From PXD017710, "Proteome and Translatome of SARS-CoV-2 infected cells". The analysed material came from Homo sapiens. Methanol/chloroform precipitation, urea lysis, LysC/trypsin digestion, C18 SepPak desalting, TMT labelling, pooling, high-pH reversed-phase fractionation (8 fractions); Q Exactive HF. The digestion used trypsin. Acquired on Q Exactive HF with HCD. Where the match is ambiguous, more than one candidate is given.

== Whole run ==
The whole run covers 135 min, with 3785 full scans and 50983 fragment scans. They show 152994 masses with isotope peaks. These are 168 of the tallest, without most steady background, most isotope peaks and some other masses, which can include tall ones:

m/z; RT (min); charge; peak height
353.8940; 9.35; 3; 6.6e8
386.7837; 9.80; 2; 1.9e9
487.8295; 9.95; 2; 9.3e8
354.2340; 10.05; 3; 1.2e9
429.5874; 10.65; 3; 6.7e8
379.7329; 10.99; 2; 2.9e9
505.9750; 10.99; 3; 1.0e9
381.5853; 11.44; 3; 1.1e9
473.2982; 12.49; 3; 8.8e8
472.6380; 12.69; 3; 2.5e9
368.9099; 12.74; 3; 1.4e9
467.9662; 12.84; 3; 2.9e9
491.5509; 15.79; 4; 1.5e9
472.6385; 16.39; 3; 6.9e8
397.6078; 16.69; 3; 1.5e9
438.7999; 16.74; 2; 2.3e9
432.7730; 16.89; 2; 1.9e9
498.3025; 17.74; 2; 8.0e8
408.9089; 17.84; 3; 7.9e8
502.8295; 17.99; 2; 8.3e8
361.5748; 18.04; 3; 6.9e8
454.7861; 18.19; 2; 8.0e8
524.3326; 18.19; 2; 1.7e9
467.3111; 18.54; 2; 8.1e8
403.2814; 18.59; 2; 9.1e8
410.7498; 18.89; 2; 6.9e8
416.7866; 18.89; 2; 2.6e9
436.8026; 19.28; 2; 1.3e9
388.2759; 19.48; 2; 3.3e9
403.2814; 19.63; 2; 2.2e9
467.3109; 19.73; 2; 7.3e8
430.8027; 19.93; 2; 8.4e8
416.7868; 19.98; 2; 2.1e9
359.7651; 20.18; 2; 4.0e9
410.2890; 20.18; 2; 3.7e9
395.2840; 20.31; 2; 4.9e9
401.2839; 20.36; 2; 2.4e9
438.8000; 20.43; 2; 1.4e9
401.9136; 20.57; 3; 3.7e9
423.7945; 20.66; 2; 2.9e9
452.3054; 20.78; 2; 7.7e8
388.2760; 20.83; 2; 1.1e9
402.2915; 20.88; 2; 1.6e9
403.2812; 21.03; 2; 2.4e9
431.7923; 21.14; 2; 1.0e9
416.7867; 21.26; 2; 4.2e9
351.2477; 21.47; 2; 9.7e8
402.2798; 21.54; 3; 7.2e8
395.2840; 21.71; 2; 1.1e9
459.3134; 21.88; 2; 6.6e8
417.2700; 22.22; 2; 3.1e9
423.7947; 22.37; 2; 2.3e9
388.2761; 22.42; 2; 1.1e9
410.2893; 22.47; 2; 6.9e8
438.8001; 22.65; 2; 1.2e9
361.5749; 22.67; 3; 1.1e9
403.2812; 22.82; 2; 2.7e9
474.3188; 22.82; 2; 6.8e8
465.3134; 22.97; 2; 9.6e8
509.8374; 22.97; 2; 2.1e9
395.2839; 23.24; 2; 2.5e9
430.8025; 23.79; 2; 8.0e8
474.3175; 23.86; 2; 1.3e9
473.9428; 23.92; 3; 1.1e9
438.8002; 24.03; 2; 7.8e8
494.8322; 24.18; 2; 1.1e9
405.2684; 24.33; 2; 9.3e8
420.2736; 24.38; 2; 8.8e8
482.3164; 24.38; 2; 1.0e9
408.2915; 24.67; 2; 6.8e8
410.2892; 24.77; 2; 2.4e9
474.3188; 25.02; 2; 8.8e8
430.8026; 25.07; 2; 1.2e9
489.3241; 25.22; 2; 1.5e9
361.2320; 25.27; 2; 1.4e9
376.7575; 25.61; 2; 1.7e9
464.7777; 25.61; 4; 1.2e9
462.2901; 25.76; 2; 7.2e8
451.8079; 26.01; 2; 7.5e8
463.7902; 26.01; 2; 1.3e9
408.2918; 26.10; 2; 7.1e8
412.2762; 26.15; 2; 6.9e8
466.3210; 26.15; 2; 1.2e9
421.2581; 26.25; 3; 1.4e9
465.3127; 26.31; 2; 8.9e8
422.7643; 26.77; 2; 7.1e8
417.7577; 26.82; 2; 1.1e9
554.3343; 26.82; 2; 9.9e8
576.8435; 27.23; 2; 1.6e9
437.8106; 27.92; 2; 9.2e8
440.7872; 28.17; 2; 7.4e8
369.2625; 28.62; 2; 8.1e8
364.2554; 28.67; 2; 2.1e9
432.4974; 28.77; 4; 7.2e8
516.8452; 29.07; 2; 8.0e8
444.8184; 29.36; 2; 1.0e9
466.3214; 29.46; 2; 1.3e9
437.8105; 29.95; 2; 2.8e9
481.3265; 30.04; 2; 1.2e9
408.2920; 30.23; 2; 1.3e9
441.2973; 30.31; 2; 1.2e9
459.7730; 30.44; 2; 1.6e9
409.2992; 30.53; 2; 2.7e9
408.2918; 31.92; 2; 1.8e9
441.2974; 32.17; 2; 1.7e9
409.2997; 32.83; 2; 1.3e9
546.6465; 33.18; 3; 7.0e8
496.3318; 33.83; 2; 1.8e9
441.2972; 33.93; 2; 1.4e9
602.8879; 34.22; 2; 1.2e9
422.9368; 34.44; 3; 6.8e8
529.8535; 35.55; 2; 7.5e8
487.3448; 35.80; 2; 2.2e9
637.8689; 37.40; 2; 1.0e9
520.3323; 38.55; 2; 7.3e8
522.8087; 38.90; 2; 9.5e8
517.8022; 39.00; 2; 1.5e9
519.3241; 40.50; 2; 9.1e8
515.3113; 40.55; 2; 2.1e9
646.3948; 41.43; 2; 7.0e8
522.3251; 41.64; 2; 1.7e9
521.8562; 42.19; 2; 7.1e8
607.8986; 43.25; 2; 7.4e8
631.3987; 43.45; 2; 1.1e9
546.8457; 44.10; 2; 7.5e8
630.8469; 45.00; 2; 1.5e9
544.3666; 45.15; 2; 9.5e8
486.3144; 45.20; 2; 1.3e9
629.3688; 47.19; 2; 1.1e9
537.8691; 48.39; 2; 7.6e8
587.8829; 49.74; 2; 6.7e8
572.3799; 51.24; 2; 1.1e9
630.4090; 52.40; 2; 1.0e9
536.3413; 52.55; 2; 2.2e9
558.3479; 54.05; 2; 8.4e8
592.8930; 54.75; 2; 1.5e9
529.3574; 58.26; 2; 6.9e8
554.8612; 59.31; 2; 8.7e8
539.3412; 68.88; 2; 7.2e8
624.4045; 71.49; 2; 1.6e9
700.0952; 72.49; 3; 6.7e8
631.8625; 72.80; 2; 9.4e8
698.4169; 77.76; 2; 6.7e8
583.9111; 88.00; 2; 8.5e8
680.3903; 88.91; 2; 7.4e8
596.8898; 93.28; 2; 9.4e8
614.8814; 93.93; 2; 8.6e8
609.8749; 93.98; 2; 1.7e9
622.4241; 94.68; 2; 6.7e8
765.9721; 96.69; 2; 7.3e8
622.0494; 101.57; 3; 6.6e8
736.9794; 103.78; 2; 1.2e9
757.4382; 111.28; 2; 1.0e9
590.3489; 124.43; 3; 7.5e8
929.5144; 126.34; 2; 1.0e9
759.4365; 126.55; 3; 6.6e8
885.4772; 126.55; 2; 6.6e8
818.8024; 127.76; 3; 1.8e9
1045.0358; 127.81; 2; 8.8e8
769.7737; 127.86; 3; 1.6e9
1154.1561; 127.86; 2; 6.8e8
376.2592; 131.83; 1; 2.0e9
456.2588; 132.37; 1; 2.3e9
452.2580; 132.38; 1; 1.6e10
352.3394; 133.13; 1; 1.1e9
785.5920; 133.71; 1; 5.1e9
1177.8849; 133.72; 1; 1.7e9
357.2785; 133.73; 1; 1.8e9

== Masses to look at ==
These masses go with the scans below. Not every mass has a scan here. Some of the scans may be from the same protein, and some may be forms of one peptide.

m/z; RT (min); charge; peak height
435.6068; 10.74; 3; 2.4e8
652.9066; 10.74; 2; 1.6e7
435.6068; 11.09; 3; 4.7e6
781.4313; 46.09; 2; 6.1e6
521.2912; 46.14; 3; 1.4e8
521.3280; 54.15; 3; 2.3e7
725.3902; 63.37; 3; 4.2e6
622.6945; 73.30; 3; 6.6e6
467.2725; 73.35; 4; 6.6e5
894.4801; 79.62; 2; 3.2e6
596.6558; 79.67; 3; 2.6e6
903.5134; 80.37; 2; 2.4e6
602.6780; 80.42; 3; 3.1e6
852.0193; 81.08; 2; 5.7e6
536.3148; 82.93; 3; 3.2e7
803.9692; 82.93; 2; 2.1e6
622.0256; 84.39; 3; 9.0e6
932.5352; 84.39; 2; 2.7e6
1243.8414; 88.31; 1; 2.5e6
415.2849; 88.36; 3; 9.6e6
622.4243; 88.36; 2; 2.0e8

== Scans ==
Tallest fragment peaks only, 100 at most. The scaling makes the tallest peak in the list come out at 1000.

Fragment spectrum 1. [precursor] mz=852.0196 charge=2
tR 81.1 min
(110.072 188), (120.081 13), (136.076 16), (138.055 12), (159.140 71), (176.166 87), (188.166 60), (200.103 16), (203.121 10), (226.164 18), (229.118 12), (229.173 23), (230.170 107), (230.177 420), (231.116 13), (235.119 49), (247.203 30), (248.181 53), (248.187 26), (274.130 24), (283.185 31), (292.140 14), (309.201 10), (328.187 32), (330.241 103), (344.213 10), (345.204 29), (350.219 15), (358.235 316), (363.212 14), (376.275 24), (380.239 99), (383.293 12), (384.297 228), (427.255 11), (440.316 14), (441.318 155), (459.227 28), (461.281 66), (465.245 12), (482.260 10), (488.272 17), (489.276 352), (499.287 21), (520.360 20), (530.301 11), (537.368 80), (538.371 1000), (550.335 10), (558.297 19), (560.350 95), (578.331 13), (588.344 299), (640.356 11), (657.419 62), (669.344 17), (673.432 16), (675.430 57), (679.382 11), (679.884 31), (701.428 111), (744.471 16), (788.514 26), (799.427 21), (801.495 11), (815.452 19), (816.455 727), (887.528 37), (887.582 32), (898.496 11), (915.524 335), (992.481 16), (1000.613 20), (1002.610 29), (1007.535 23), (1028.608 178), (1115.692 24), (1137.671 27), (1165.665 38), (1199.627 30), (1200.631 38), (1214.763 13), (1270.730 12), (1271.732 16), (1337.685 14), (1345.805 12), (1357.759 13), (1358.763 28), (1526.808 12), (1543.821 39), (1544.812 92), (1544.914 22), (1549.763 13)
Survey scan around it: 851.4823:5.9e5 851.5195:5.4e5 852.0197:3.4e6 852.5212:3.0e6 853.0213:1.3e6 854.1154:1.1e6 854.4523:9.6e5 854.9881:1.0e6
Candidate: no confident match

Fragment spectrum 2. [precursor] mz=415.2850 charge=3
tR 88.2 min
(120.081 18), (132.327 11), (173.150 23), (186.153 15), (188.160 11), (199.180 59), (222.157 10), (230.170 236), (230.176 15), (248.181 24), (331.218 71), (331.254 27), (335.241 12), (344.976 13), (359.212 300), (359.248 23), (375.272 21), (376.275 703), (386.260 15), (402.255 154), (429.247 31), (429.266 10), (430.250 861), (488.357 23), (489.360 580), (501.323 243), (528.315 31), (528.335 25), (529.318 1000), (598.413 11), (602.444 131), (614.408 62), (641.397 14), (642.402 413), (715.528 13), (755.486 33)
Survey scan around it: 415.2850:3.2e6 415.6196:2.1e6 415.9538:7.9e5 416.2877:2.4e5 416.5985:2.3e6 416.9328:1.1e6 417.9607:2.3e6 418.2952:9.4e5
Candidate: [+229.1629]-EAVLLLK[+229.1629]
Probability correct: 0.99
Runners-up: n/a
Peak annotations: 230.170 cleaved tag | 331.218 a1 | 359.212 b1 | 359.248 y1-NH3 | 376.275 y1 | 402.255 a2 | 430.250 b2 | 489.360 y2 | 501.323 a3 | 529.318 b3 | 602.444 y3 | 614.408 a4 | 642.402 b4 | 715.528 y4 | 755.486 b5

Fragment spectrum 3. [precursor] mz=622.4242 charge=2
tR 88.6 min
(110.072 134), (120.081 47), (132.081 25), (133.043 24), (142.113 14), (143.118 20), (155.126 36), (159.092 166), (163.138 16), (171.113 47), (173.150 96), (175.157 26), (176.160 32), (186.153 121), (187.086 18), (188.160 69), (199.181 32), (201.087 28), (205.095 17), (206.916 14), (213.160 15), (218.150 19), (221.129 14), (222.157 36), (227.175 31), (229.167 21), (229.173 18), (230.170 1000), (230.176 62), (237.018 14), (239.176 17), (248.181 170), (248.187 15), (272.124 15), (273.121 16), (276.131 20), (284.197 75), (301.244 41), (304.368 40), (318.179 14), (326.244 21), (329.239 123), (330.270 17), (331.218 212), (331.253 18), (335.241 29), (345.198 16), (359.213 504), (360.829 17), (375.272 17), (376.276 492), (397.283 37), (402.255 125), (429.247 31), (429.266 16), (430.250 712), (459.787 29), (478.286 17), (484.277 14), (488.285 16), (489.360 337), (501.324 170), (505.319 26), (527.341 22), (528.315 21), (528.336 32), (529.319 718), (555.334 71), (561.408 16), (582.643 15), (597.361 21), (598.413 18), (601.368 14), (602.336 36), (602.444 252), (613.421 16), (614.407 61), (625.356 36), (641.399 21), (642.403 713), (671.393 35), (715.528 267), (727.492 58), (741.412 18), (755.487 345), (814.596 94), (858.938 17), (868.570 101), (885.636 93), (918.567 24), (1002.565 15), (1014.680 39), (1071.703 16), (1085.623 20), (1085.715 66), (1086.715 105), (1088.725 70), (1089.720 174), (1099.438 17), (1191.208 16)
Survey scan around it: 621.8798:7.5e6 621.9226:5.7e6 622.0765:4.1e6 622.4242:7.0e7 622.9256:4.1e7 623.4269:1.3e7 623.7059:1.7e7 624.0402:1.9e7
Same neutral mass as scan 2, at another charge and at about the same time. Recurring here: that scan's b2, b3, b4, b5, y1, y2, y3 and y4.
Candidate: [+229.1629]-EAVLLLK[+229.1629]
Probability correct: 0.99
Runners-up: n/a
Peak annotations: 143.118 AV-CO internal | 171.113 AV internal | 199.181 LL-CO internal | 213.160 VL internal | 227.175 LL internal | 230.170 cleaved tag | 284.197 AVL internal | 326.244 VLL internal | 331.218 a1 | 359.213 b1 | 376.276 y1 | 397.283 AVLL internal | 402.255 a2 | 430.250 b2 | 489.360 y2 | 501.324 a3 | 529.319 b3 | 602.444 y3 | 613.421 p-H2O 2+ | 614.407 a4 | 642.403 b4 | 715.528 y4 | 727.492 a5 | 755.487 b5 | 814.596 y5 | 868.570 b6 | 885.636 y6

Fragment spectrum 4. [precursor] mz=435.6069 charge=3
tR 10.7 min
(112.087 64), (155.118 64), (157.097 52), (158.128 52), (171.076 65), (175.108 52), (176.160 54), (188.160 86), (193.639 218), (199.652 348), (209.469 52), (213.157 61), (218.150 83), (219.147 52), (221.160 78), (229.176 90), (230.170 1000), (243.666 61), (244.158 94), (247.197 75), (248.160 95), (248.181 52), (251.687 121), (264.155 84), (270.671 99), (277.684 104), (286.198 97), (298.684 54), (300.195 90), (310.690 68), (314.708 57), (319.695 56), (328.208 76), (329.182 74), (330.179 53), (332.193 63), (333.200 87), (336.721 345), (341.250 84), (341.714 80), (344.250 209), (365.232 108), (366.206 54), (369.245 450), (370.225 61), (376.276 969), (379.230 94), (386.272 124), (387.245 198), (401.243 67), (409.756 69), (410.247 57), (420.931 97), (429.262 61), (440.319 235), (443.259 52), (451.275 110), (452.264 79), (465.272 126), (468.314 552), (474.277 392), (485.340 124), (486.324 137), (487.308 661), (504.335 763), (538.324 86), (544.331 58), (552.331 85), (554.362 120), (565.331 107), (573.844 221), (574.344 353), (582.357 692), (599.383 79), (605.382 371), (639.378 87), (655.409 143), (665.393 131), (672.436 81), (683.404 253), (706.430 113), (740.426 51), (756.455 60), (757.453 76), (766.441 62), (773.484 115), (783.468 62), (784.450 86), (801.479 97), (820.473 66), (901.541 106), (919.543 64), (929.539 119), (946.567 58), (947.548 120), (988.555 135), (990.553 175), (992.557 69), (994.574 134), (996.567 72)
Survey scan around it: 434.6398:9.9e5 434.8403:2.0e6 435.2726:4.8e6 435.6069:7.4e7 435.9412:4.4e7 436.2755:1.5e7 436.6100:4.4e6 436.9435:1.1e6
Candidate: [+229.1629]-RVNTTQK[+229.1629]
Probability correct: 0.99
Runners-up: n/a
Peak annotations: 112.087 imm. R-NH3 | 193.639 b1 2+ | 230.170 cleaved tag | 244.158 y2-NH3 2+ | 300.195 b3 2+ | 341.714 b4-H2O 2+ | 376.276 y1 | 386.272 b1 | 401.243 b5 2+ | 465.272 b6 2+ | 468.314 b2-NH3 | 485.340 b2 | 486.324 y2-H2O | 487.308 y2-NH3 | 504.335 y2 | 582.357 b3-NH3 | 599.383 b3 | 605.382 y3 | 683.404 b4-NH3 | 706.430 y4 | 773.484 a5 | 783.468 b5-H2O | 784.450 b5-NH3 | 801.479 b5 | 820.473 y5 | 901.541 a6 | 919.543 y6 | 929.539 b6

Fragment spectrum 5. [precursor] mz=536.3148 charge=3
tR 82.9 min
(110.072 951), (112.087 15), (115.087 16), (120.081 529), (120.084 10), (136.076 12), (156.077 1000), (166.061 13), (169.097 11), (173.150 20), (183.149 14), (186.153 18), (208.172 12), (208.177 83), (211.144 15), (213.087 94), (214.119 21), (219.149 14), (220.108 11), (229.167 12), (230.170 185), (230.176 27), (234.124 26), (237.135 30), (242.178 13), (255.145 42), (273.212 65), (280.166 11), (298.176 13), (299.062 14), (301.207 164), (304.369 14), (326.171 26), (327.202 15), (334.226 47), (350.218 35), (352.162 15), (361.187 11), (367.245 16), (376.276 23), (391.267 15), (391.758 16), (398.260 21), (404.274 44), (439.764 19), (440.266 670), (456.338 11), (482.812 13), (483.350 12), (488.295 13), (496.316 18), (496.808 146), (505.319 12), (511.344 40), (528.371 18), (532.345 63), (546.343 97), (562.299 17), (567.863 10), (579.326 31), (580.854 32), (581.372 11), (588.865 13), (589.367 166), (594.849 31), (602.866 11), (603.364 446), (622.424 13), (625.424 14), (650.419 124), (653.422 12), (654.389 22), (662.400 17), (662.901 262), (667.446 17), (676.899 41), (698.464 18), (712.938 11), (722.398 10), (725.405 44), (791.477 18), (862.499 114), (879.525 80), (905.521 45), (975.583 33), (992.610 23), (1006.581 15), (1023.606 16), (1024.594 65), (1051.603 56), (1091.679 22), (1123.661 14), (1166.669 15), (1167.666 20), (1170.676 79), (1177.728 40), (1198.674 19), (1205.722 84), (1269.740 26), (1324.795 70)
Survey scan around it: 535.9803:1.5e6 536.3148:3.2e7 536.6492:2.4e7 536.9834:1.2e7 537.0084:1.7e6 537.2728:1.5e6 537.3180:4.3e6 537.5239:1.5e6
Candidate: [+229.1629]-APIRPDIVNFVH
Probability correct: 0.99
Runners-up: n/a
Peak annotations: 110.072 imm. H | 112.087 imm. R-NH3 | 120.081 imm. F | 156.077 y1 | 183.149 PI-CO internal | 211.144 PI internal | 213.087 PD internal | 214.119 VN internal | 230.170 cleaved tag | 237.135 y2-H2O | 255.145 y2 | 273.212 a1 | 301.207 b1 | 326.171 PDI internal | 327.202 IVN internal | 334.226 b4 2+ | 361.187 VNF internal | 367.245 PIR internal | 398.260 b2 | 440.266 b6 2+ | 483.350 a3 | 488.295 b7-NH3 2+ | 496.808 b7 2+ | 511.344 b3 | 546.343 b8 2+ | 579.326 PIRPD internal | 594.849 b9-NH3 2+ | 603.364 b9 2+ | 650.419 b4-NH3 | 667.446 b4 | 676.899 b10 2+ | 862.499 b6-NH3 | 879.525 b6 | 975.583 b7-NH3 | 992.610 b7 | 1091.679 b8 | 1177.728 a9 | 1205.722 b9

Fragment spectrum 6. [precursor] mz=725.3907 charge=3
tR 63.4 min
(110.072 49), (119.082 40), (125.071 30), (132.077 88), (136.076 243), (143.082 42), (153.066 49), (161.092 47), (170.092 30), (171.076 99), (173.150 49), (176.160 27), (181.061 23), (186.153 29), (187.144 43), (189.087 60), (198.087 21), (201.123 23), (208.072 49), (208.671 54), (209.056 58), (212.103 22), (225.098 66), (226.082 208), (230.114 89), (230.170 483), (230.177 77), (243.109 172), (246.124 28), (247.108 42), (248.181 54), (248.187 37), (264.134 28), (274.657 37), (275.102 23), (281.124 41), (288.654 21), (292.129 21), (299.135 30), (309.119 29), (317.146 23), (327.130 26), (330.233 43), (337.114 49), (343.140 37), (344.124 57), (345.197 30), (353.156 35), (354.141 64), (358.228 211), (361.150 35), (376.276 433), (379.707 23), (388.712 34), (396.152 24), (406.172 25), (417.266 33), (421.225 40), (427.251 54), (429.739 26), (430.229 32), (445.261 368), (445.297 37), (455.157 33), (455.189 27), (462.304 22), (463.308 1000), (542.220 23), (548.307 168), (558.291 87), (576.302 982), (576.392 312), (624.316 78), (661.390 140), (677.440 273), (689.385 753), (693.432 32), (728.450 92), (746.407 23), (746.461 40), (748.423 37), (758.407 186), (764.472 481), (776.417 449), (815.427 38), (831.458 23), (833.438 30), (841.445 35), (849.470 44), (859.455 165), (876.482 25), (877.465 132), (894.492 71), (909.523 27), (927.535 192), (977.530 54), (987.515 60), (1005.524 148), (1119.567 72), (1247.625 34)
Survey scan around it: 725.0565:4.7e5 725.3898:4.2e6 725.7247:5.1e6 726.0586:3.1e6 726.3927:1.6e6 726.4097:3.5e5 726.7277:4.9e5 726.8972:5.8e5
Candidate: [+229.1629]-QSMISTQNQYSTLSK[+229.1629]
Probability correct: 0.99
Runners-up: n/a
Peak annotations: 136.076 imm. Y | 161.092 ST-CO internal | 171.076 ST-H2O internal | 189.087 ST internal | 201.123 IS internal | 212.103 TQ-H2O internal | 230.114 TQ internal | 230.170 cleaved tag | 243.109 QN internal | 264.134 QY-CO internal | 292.129 QY internal | 299.135 STQ-H2O internal | 317.146 STQ internal | 330.233 a1 | 358.228 b1 | 376.276 y1 | 406.172 NQY internal | 417.266 a2 | 427.251 b2-H2O | 430.229 ISTQ internal | 445.261 b2 | 445.297 y2-H2O | 463.308 y2 | 548.307 a3 | 558.291 b3-H2O | 576.302 b3 | 576.392 y3 | 661.390 a4 | 677.440 y4 | 689.385 b4 | 746.461 y5-H2O | 748.423 a5 | 758.407 b5-H2O | 764.472 y5 | 776.417 b5 | 849.470 a6 | 859.455 b6-H2O | 877.465 b6 | 909.523 y6-H2O | 927.535 y6 | 977.530 a7 | 987.515 b7-H2O | 1005.524 b7 | 1119.567 b8 | 1247.625 b9

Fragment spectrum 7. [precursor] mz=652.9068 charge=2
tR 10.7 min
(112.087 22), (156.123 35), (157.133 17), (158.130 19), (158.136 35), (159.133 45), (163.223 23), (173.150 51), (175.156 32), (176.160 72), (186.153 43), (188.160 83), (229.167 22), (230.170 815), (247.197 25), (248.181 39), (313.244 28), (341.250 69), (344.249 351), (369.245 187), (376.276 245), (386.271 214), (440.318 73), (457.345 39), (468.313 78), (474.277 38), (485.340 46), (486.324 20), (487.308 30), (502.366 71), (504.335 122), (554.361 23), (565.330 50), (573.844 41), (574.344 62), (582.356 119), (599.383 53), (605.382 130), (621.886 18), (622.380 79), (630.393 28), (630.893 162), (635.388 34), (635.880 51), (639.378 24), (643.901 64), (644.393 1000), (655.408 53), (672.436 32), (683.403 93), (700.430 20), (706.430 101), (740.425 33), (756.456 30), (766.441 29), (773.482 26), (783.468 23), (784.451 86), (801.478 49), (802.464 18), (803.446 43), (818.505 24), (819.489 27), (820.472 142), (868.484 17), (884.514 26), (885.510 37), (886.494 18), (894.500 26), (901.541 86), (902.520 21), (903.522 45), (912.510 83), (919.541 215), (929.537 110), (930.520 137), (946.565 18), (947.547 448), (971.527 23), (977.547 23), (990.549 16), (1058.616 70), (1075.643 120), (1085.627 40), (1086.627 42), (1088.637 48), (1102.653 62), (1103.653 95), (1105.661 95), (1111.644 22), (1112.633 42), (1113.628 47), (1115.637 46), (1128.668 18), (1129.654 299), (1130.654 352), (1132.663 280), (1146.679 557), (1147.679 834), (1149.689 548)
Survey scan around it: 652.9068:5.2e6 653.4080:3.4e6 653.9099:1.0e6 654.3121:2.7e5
The same neutral mass as scan 4, in a different charge state and at about the same time. The peaks in common include scan 4's b5, b6, y1, y2, y3, y4, y5 and y6.
Candidate: [+229.1629]-RVNTTQK[+229.1629]
Probability correct: 0.99
Runners-up: n/a
Peak annotations: 112.087 imm. R-NH3 | 230.170 cleaved tag | 376.276 y1 | 386.271 b1 | 457.345 a2 | 468.313 b2-NH3 | 485.340 b2 | 486.324 y2-H2O | 487.308 y2-NH3 | 504.335 y2 | 582.356 b3-NH3 | 599.383 b3 | 605.382 y3 | 643.901 p-H2O 2+ | 644.393 p-NH3 2+ | 672.436 a4 | 683.403 b4-NH3 | 700.430 b4 | 706.430 y4 | 773.482 a5 | 783.468 b5-H2O | 784.451 b5-NH3 | 801.478 b5 | 802.464 y5-H2O | 803.446 y5-NH3 | 820.472 y5 | 901.541 a6 | 902.520 y6-NH3 | 912.510 b6-NH3 | 919.541 y6 | 929.537 b6

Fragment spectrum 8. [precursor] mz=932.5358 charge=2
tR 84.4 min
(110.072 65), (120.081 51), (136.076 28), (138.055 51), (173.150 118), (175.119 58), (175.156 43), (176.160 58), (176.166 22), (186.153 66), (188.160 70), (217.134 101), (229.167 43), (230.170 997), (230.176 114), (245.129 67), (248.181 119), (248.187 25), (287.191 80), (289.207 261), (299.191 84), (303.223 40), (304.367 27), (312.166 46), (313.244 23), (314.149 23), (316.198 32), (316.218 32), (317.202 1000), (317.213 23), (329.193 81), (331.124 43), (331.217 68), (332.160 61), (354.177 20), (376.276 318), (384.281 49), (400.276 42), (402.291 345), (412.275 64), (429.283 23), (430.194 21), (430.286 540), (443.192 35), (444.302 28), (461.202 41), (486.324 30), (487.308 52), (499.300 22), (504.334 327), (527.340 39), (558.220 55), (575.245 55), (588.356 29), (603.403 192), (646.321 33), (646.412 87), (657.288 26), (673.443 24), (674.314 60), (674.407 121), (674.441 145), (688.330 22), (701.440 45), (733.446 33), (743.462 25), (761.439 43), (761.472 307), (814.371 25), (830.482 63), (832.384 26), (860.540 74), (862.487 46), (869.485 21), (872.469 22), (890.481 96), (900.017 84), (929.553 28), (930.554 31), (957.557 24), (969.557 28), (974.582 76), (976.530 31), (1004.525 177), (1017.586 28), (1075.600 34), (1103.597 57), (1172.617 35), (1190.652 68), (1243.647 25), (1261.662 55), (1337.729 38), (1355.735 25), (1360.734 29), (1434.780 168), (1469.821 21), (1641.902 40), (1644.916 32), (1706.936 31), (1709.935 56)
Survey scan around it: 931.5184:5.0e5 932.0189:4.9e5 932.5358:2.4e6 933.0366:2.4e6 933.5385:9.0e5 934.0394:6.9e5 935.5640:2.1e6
Candidate: [+229.1629]-SLPFSENVSAVQK[+229.1629]
Probability correct: 0.99
Runners-up: n/a
Peak annotations: 120.081 imm. F | 217.134 PF-CO internal | 230.170 cleaved tag | 245.129 PF internal | 289.207 a1 | 314.149 PFS-H2O internal | 317.202 b1 | 331.124 SEN internal | 332.160 PFS internal | 376.276 y1 | 402.291 a2 | 412.275 b2-H2O | 430.194 SENV internal | 430.286 b2 | 461.202 PFSE internal | 486.324 y2-H2O | 487.308 y2-NH3 | 504.334 y2 | 527.340 b3 | 575.245 PFSEN internal | 603.403 y3 | 646.412 a4 | 674.314 PFSENV internal | 674.407 b4 | 674.441 y4 | 733.446 a5 | 743.462 y5-H2O | 761.439 b5 | 761.472 y5 | 860.540 y6 | 862.487 a6 | 872.469 b6-H2O | 890.481 b6 | 957.557 y7-NH3 | 974.582 y7 | 976.530 a7 | 1004.525 b7 | 1075.600 a8 | 1103.597 b8 | 1172.617 b9-H2O | 1190.652 y9 | 1243.647 b10-H2O | 1261.662 b10 | 1337.729 y10 | 1360.734 b11 | 1434.780 y11

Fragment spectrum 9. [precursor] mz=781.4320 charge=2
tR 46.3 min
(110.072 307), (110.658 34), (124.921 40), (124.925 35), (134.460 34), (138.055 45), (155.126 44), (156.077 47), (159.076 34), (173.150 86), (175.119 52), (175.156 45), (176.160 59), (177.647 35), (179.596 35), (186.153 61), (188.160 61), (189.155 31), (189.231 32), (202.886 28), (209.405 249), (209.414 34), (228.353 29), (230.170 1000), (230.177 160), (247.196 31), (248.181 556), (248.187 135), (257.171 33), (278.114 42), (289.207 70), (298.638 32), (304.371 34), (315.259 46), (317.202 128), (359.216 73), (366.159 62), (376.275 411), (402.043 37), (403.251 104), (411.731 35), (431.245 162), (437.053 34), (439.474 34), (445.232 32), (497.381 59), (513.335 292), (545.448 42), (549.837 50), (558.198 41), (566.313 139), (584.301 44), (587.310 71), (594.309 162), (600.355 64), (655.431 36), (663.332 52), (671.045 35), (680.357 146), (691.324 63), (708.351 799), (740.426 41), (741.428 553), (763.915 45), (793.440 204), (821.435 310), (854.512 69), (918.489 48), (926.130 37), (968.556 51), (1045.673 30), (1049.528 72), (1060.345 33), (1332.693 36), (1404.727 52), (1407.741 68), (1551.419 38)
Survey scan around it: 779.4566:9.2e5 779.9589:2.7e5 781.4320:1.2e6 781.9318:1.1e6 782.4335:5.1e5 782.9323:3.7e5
Candidate: [+229.1629]-SNYNLPMHK[+229.1629]
Probability correct: 0.99
Runners-up: n/a
Peak annotations: 110.072 imm. H | 230.170 cleaved tag | 278.114 NY internal | 289.207 a1 | 317.202 b1 | 366.159 PMH internal | 376.275 y1 | 403.251 a2 | 431.245 b2 | 513.335 y2 | 566.313 y7 2+ | 594.309 b3 | 680.357 a4 | 691.324 b4-NH3 | 708.351 b4 | 741.428 y4 | 793.440 a5 | 821.435 b5 | 854.512 y5 | 918.489 b6 | 968.556 y6 | 1049.528 b7

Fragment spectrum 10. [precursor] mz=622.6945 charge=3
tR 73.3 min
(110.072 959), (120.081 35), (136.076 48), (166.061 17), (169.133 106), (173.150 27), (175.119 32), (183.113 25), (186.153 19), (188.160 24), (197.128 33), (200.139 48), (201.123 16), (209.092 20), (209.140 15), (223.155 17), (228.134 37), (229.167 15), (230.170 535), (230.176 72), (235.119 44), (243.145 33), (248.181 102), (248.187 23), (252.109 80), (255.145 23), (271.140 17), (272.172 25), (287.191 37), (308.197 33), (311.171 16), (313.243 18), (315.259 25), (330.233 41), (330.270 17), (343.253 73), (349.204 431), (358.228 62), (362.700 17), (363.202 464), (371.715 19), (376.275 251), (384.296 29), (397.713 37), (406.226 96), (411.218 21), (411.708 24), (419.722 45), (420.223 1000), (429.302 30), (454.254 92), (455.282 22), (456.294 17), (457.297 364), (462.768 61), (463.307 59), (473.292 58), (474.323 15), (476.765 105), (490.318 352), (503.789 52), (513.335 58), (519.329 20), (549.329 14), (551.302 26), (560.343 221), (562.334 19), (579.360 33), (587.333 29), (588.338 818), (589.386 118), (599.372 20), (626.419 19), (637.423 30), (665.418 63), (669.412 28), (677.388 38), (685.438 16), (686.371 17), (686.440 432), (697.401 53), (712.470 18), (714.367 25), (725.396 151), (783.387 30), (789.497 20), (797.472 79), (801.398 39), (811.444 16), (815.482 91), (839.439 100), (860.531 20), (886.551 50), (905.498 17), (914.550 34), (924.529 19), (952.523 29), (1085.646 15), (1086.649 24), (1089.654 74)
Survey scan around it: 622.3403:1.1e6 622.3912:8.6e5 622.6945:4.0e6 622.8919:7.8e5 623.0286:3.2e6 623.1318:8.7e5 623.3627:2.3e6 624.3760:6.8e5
Candidate: [+229.1629]-LNMHNLVEPVNK[+229.1629]
Probability correct: 0.99
Runners-up: n/a
Peak annotations: 110.072 imm. H | 169.133 PV-CO internal | 197.128 PV internal | 200.139 NL-CO internal | 228.134 NL internal | 230.170 cleaved tag | 252.109 HN internal | 311.171 PVN internal | 315.259 a1 | 343.253 b1 | 363.202 b4 2+ | 376.275 y1 | 411.218 b5-H2O 2+ | 411.708 b5-NH3 2+ | 420.223 b5 2+ | 429.302 a2 | 457.297 b2 | 473.292 y2-NH3 | 476.765 b6 2+ | 490.318 y2 | 560.343 a3 | 562.334 y8-H2O 2+ | 588.338 b3 | 589.386 y3 | 669.412 y4-NH3 | 686.440 y4 | 697.401 a4 | 725.396 b4 | 797.472 y5-H2O | 811.444 a5 | 815.482 y5 | 839.439 b5 | 914.550 y6 | 924.529 a6 | 952.523 b6

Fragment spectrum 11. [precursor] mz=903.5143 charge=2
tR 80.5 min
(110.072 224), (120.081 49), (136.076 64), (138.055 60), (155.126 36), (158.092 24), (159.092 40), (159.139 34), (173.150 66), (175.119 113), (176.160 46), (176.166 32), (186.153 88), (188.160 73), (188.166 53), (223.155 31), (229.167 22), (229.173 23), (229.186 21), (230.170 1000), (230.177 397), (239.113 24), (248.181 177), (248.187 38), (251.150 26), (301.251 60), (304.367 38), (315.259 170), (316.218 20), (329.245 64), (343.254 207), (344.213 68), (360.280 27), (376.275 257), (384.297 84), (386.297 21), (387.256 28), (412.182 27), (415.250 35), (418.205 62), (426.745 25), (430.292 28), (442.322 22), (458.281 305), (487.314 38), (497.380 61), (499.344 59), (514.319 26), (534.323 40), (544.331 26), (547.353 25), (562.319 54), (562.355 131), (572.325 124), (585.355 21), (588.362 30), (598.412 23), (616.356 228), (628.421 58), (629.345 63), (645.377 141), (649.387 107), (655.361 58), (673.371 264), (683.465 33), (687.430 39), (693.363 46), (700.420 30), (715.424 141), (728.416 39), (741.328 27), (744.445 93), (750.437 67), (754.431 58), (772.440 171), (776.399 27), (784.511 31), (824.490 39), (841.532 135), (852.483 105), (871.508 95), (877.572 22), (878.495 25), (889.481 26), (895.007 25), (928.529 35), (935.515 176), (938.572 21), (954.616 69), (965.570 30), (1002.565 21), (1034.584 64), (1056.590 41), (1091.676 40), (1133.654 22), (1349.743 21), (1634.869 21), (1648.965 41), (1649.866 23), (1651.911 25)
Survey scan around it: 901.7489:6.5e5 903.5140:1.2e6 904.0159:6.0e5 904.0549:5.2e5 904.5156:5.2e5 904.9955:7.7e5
Candidate: [+229.1629]-LDNTVVGQTSWK[+229.1629]
Probability correct: 0.99
Runners-up: n/a
Peak annotations: 159.092 imm. W | 230.170 cleaved tag | 315.259 a1 | 343.254 b1 | 376.275 y1 | 458.281 b2 | 544.331 a3 | 562.355 y2 | 572.325 b3 | 645.377 a4 | 649.387 y3 | 655.361 b4-H2O | 673.371 b4 | 744.445 a5 | 750.437 y4 | 754.431 b5-H2O | 772.440 b5 | 871.508 b6 | 878.495 y5 | 928.529 b7 | 935.515 y6 | 1034.584 y7 | 1056.590 b8 | 1133.654 y8

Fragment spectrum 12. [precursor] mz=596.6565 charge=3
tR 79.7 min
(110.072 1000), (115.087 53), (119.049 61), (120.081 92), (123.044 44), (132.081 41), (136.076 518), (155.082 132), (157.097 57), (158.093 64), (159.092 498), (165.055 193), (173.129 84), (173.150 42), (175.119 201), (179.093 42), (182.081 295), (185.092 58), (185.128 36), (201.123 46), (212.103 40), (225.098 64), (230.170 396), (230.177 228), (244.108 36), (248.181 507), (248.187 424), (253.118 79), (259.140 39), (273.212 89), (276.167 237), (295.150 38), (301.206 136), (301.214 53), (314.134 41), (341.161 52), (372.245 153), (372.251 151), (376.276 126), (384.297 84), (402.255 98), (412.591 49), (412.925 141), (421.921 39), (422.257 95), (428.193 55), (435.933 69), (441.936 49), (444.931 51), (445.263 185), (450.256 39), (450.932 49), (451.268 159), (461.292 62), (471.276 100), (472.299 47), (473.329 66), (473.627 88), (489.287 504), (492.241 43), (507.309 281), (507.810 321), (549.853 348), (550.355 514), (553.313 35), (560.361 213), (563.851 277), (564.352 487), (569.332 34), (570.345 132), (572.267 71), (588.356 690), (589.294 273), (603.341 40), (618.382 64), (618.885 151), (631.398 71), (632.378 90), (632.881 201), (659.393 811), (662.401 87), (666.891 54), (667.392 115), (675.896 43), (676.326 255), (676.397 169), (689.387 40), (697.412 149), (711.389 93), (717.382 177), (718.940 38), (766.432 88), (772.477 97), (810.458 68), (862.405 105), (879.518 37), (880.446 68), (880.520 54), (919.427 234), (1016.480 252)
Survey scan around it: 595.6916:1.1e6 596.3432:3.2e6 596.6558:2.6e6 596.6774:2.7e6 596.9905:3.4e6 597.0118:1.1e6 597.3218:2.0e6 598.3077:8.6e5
Candidate: [+229.1629]-ATSVALPGWSPSETR
Probability correct: 0.99
Runners-up: n/a
Peak annotations: 158.093 y1-NH3 | 159.092 imm. W | 175.119 y1 | 230.170 cleaved tag | 259.140 y2-NH3 | 273.212 a1 | 276.167 y2 | 295.150 y5 2+ | 301.206 b1 | 314.134 PSE internal | 341.161 PGW internal | 402.255 b2 | 428.193 PGWS internal | 461.292 a3 | 471.276 b3-H2O | 489.287 b3 | 492.241 y4 | 560.361 a4 | 570.345 b4-H2O | 572.267 y5-NH3 | 588.356 b4 | 589.294 y5 | 631.398 a5 | 659.393 b5 | 676.326 y6 | 772.477 b6 | 862.405 y7 | 919.427 y8 | 1016.480 y9

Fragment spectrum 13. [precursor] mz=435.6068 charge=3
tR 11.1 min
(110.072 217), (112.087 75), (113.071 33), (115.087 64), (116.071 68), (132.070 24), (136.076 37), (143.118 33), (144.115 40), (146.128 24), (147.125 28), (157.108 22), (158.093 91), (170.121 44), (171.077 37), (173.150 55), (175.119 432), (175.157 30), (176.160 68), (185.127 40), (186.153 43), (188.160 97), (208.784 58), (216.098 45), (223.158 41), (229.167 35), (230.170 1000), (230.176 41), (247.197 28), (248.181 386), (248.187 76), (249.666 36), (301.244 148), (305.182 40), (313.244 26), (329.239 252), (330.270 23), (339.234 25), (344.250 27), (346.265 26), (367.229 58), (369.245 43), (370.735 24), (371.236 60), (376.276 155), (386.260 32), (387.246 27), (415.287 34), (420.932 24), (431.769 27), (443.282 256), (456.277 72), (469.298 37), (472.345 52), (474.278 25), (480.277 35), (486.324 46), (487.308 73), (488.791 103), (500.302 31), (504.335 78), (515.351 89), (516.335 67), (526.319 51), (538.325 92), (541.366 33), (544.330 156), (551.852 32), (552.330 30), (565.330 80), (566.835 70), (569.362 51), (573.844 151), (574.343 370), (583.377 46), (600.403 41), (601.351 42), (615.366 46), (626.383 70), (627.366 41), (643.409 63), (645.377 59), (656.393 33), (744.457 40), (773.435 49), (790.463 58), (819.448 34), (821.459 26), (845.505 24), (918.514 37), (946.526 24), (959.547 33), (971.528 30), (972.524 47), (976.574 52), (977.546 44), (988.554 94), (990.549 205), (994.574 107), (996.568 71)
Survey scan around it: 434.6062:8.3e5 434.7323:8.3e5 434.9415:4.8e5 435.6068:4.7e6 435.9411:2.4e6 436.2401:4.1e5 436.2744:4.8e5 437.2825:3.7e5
Candidate: [+229.1629]-VNTTQK[+229.1629]R
Probability correct: 0.99
Runners-up: n/a
Peak annotations: 112.087 imm. R-NH3 | 157.108 y1-H2O | 158.093 y1-NH3 | 175.119 y1 | 230.170 cleaved tag | 301.244 a1 | 329.239 b1 | 415.287 a2 | 431.769 y5 2+ | 443.282 b2 | 480.277 y6-NH3 2+ | 488.791 y6 2+ | 515.351 y2-NH3 | 516.335 a3 | 526.319 b3-H2O | 544.330 b3 | 627.366 b4-H2O | 643.409 y3-NH3 | 645.377 b4 | 744.457 y4-NH3 | 773.435 b5 | 845.505 y5-NH3 | 959.547 y6-NH3 | 976.574 y6

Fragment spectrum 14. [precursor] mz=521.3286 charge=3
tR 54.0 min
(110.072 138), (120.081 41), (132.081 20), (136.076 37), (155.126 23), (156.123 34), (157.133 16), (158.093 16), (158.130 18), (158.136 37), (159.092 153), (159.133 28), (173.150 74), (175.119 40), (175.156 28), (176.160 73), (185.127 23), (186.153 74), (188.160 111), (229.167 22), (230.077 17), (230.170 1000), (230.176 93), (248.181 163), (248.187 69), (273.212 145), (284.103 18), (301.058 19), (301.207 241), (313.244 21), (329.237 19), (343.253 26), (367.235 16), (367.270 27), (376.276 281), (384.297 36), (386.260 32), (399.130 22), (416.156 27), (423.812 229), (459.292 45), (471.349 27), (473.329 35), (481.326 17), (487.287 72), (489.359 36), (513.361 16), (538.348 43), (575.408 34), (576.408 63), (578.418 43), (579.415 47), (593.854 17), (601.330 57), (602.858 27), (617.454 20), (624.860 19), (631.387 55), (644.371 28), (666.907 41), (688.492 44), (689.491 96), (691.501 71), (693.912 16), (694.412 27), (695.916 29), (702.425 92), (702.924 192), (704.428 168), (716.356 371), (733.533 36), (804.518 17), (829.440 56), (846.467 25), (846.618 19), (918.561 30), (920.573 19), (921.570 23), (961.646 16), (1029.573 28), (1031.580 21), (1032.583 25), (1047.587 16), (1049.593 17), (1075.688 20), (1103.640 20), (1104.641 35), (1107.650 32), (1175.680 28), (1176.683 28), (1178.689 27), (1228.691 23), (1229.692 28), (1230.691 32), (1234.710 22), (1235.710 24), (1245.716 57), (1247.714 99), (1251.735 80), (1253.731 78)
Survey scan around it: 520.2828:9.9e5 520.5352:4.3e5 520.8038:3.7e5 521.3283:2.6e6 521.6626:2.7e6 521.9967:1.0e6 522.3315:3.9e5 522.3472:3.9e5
Candidate: [+229.1629]-AWNDIK[+229.1629]K[+229.1629]
Probability correct: 0.99
Runners-up: n/a
Peak annotations: 159.092 imm. W | 230.170 cleaved tag | 273.212 a1 | 301.207 b1 | 367.270 y2 2+ | 376.276 y1 | 416.156 WND internal | 423.812 y3 2+ | 459.292 a2 | 481.326 y4 2+ | 487.287 b2 | 538.348 y5 2+ | 593.854 b6 2+ | 601.330 b3 | 631.387 y6 2+ | 716.356 b4 | 733.533 y2 | 829.440 b5 | 846.618 y3 | 961.646 y4 | 1075.688 y5

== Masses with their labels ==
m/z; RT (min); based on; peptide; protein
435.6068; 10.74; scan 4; [+229.1629]-RVNTTQK[+229.1629]; RPL4
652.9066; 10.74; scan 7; [+229.1629]-RVNTTQK[+229.1629]; RPL4
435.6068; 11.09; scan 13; [+229.1629]-VNTTQK[+229.1629]R; RPL4
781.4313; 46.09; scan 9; [+229.1629]-SNYNLPMHK[+229.1629]; RPL4
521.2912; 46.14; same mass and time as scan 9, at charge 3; [+229.1629]-SNYNLPMHK[+229.1629]; RPL4
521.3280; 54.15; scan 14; [+229.1629]-AWNDIK[+229.1629]K[+229.1629]; RPL4
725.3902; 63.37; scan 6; [+229.1629]-QSMISTQNQYSTLSK[+229.1629]; PKN2
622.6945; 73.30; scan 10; [+229.1629]-LNMHNLVEPVNK[+229.1629]; DCP1A
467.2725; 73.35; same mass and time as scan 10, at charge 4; [+229.1629]-LNMHNLVEPVNK[+229.1629]; DCP1A
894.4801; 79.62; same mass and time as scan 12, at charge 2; [+229.1629]-ATSVALPGWSPSETR; PKN2
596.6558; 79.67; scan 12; [+229.1629]-ATSVALPGWSPSETR; PKN2
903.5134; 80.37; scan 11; [+229.1629]-LDNTVVGQTSWK[+229.1629]; PKN2 (or a close relative)
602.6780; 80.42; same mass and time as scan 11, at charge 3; [+229.1629]-LDNTVVGQTSWK[+229.1629]; PKN2 (or a close relative)
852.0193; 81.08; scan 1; unlabelled; -
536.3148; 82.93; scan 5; [+229.1629]-APIRPDIVNFVH; RPL4
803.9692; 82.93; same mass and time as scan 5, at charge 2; [+229.1629]-APIRPDIVNFVH; RPL4
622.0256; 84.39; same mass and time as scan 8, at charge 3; [+229.1629]-SLPFSENVSAVQK[+229.1629]; PKN2
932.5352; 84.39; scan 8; [+229.1629]-SLPFSENVSAVQK[+229.1629]; PKN2
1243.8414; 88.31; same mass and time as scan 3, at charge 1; [+229.1629]-EAVLLLK[+229.1629]; RPL4
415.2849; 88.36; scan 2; [+229.1629]-EAVLLLK[+229.1629]; RPL4
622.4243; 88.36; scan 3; [+229.1629]-EAVLLLK[+229.1629]; RPL4

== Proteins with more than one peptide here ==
- Scans 2, 3, 4, 5, 7, 9, 13 and 14: 6 peptides of Large ribosomal subunit protein uL4 (RPL4, P36578). These scans cover residues 30-41, 114-121, 166-172, 176-182 and 275-283 of its 427 residues.
- Scans 6, 8, 11 and 12: 4 peptides of Serine/threonine-protein kinase N2 (PKN2, Q16513). These scans cover residues 21-33, 309-323, 351-365 and 399-410 of its 984 residues. 1 of the peptides could also come from a close relative.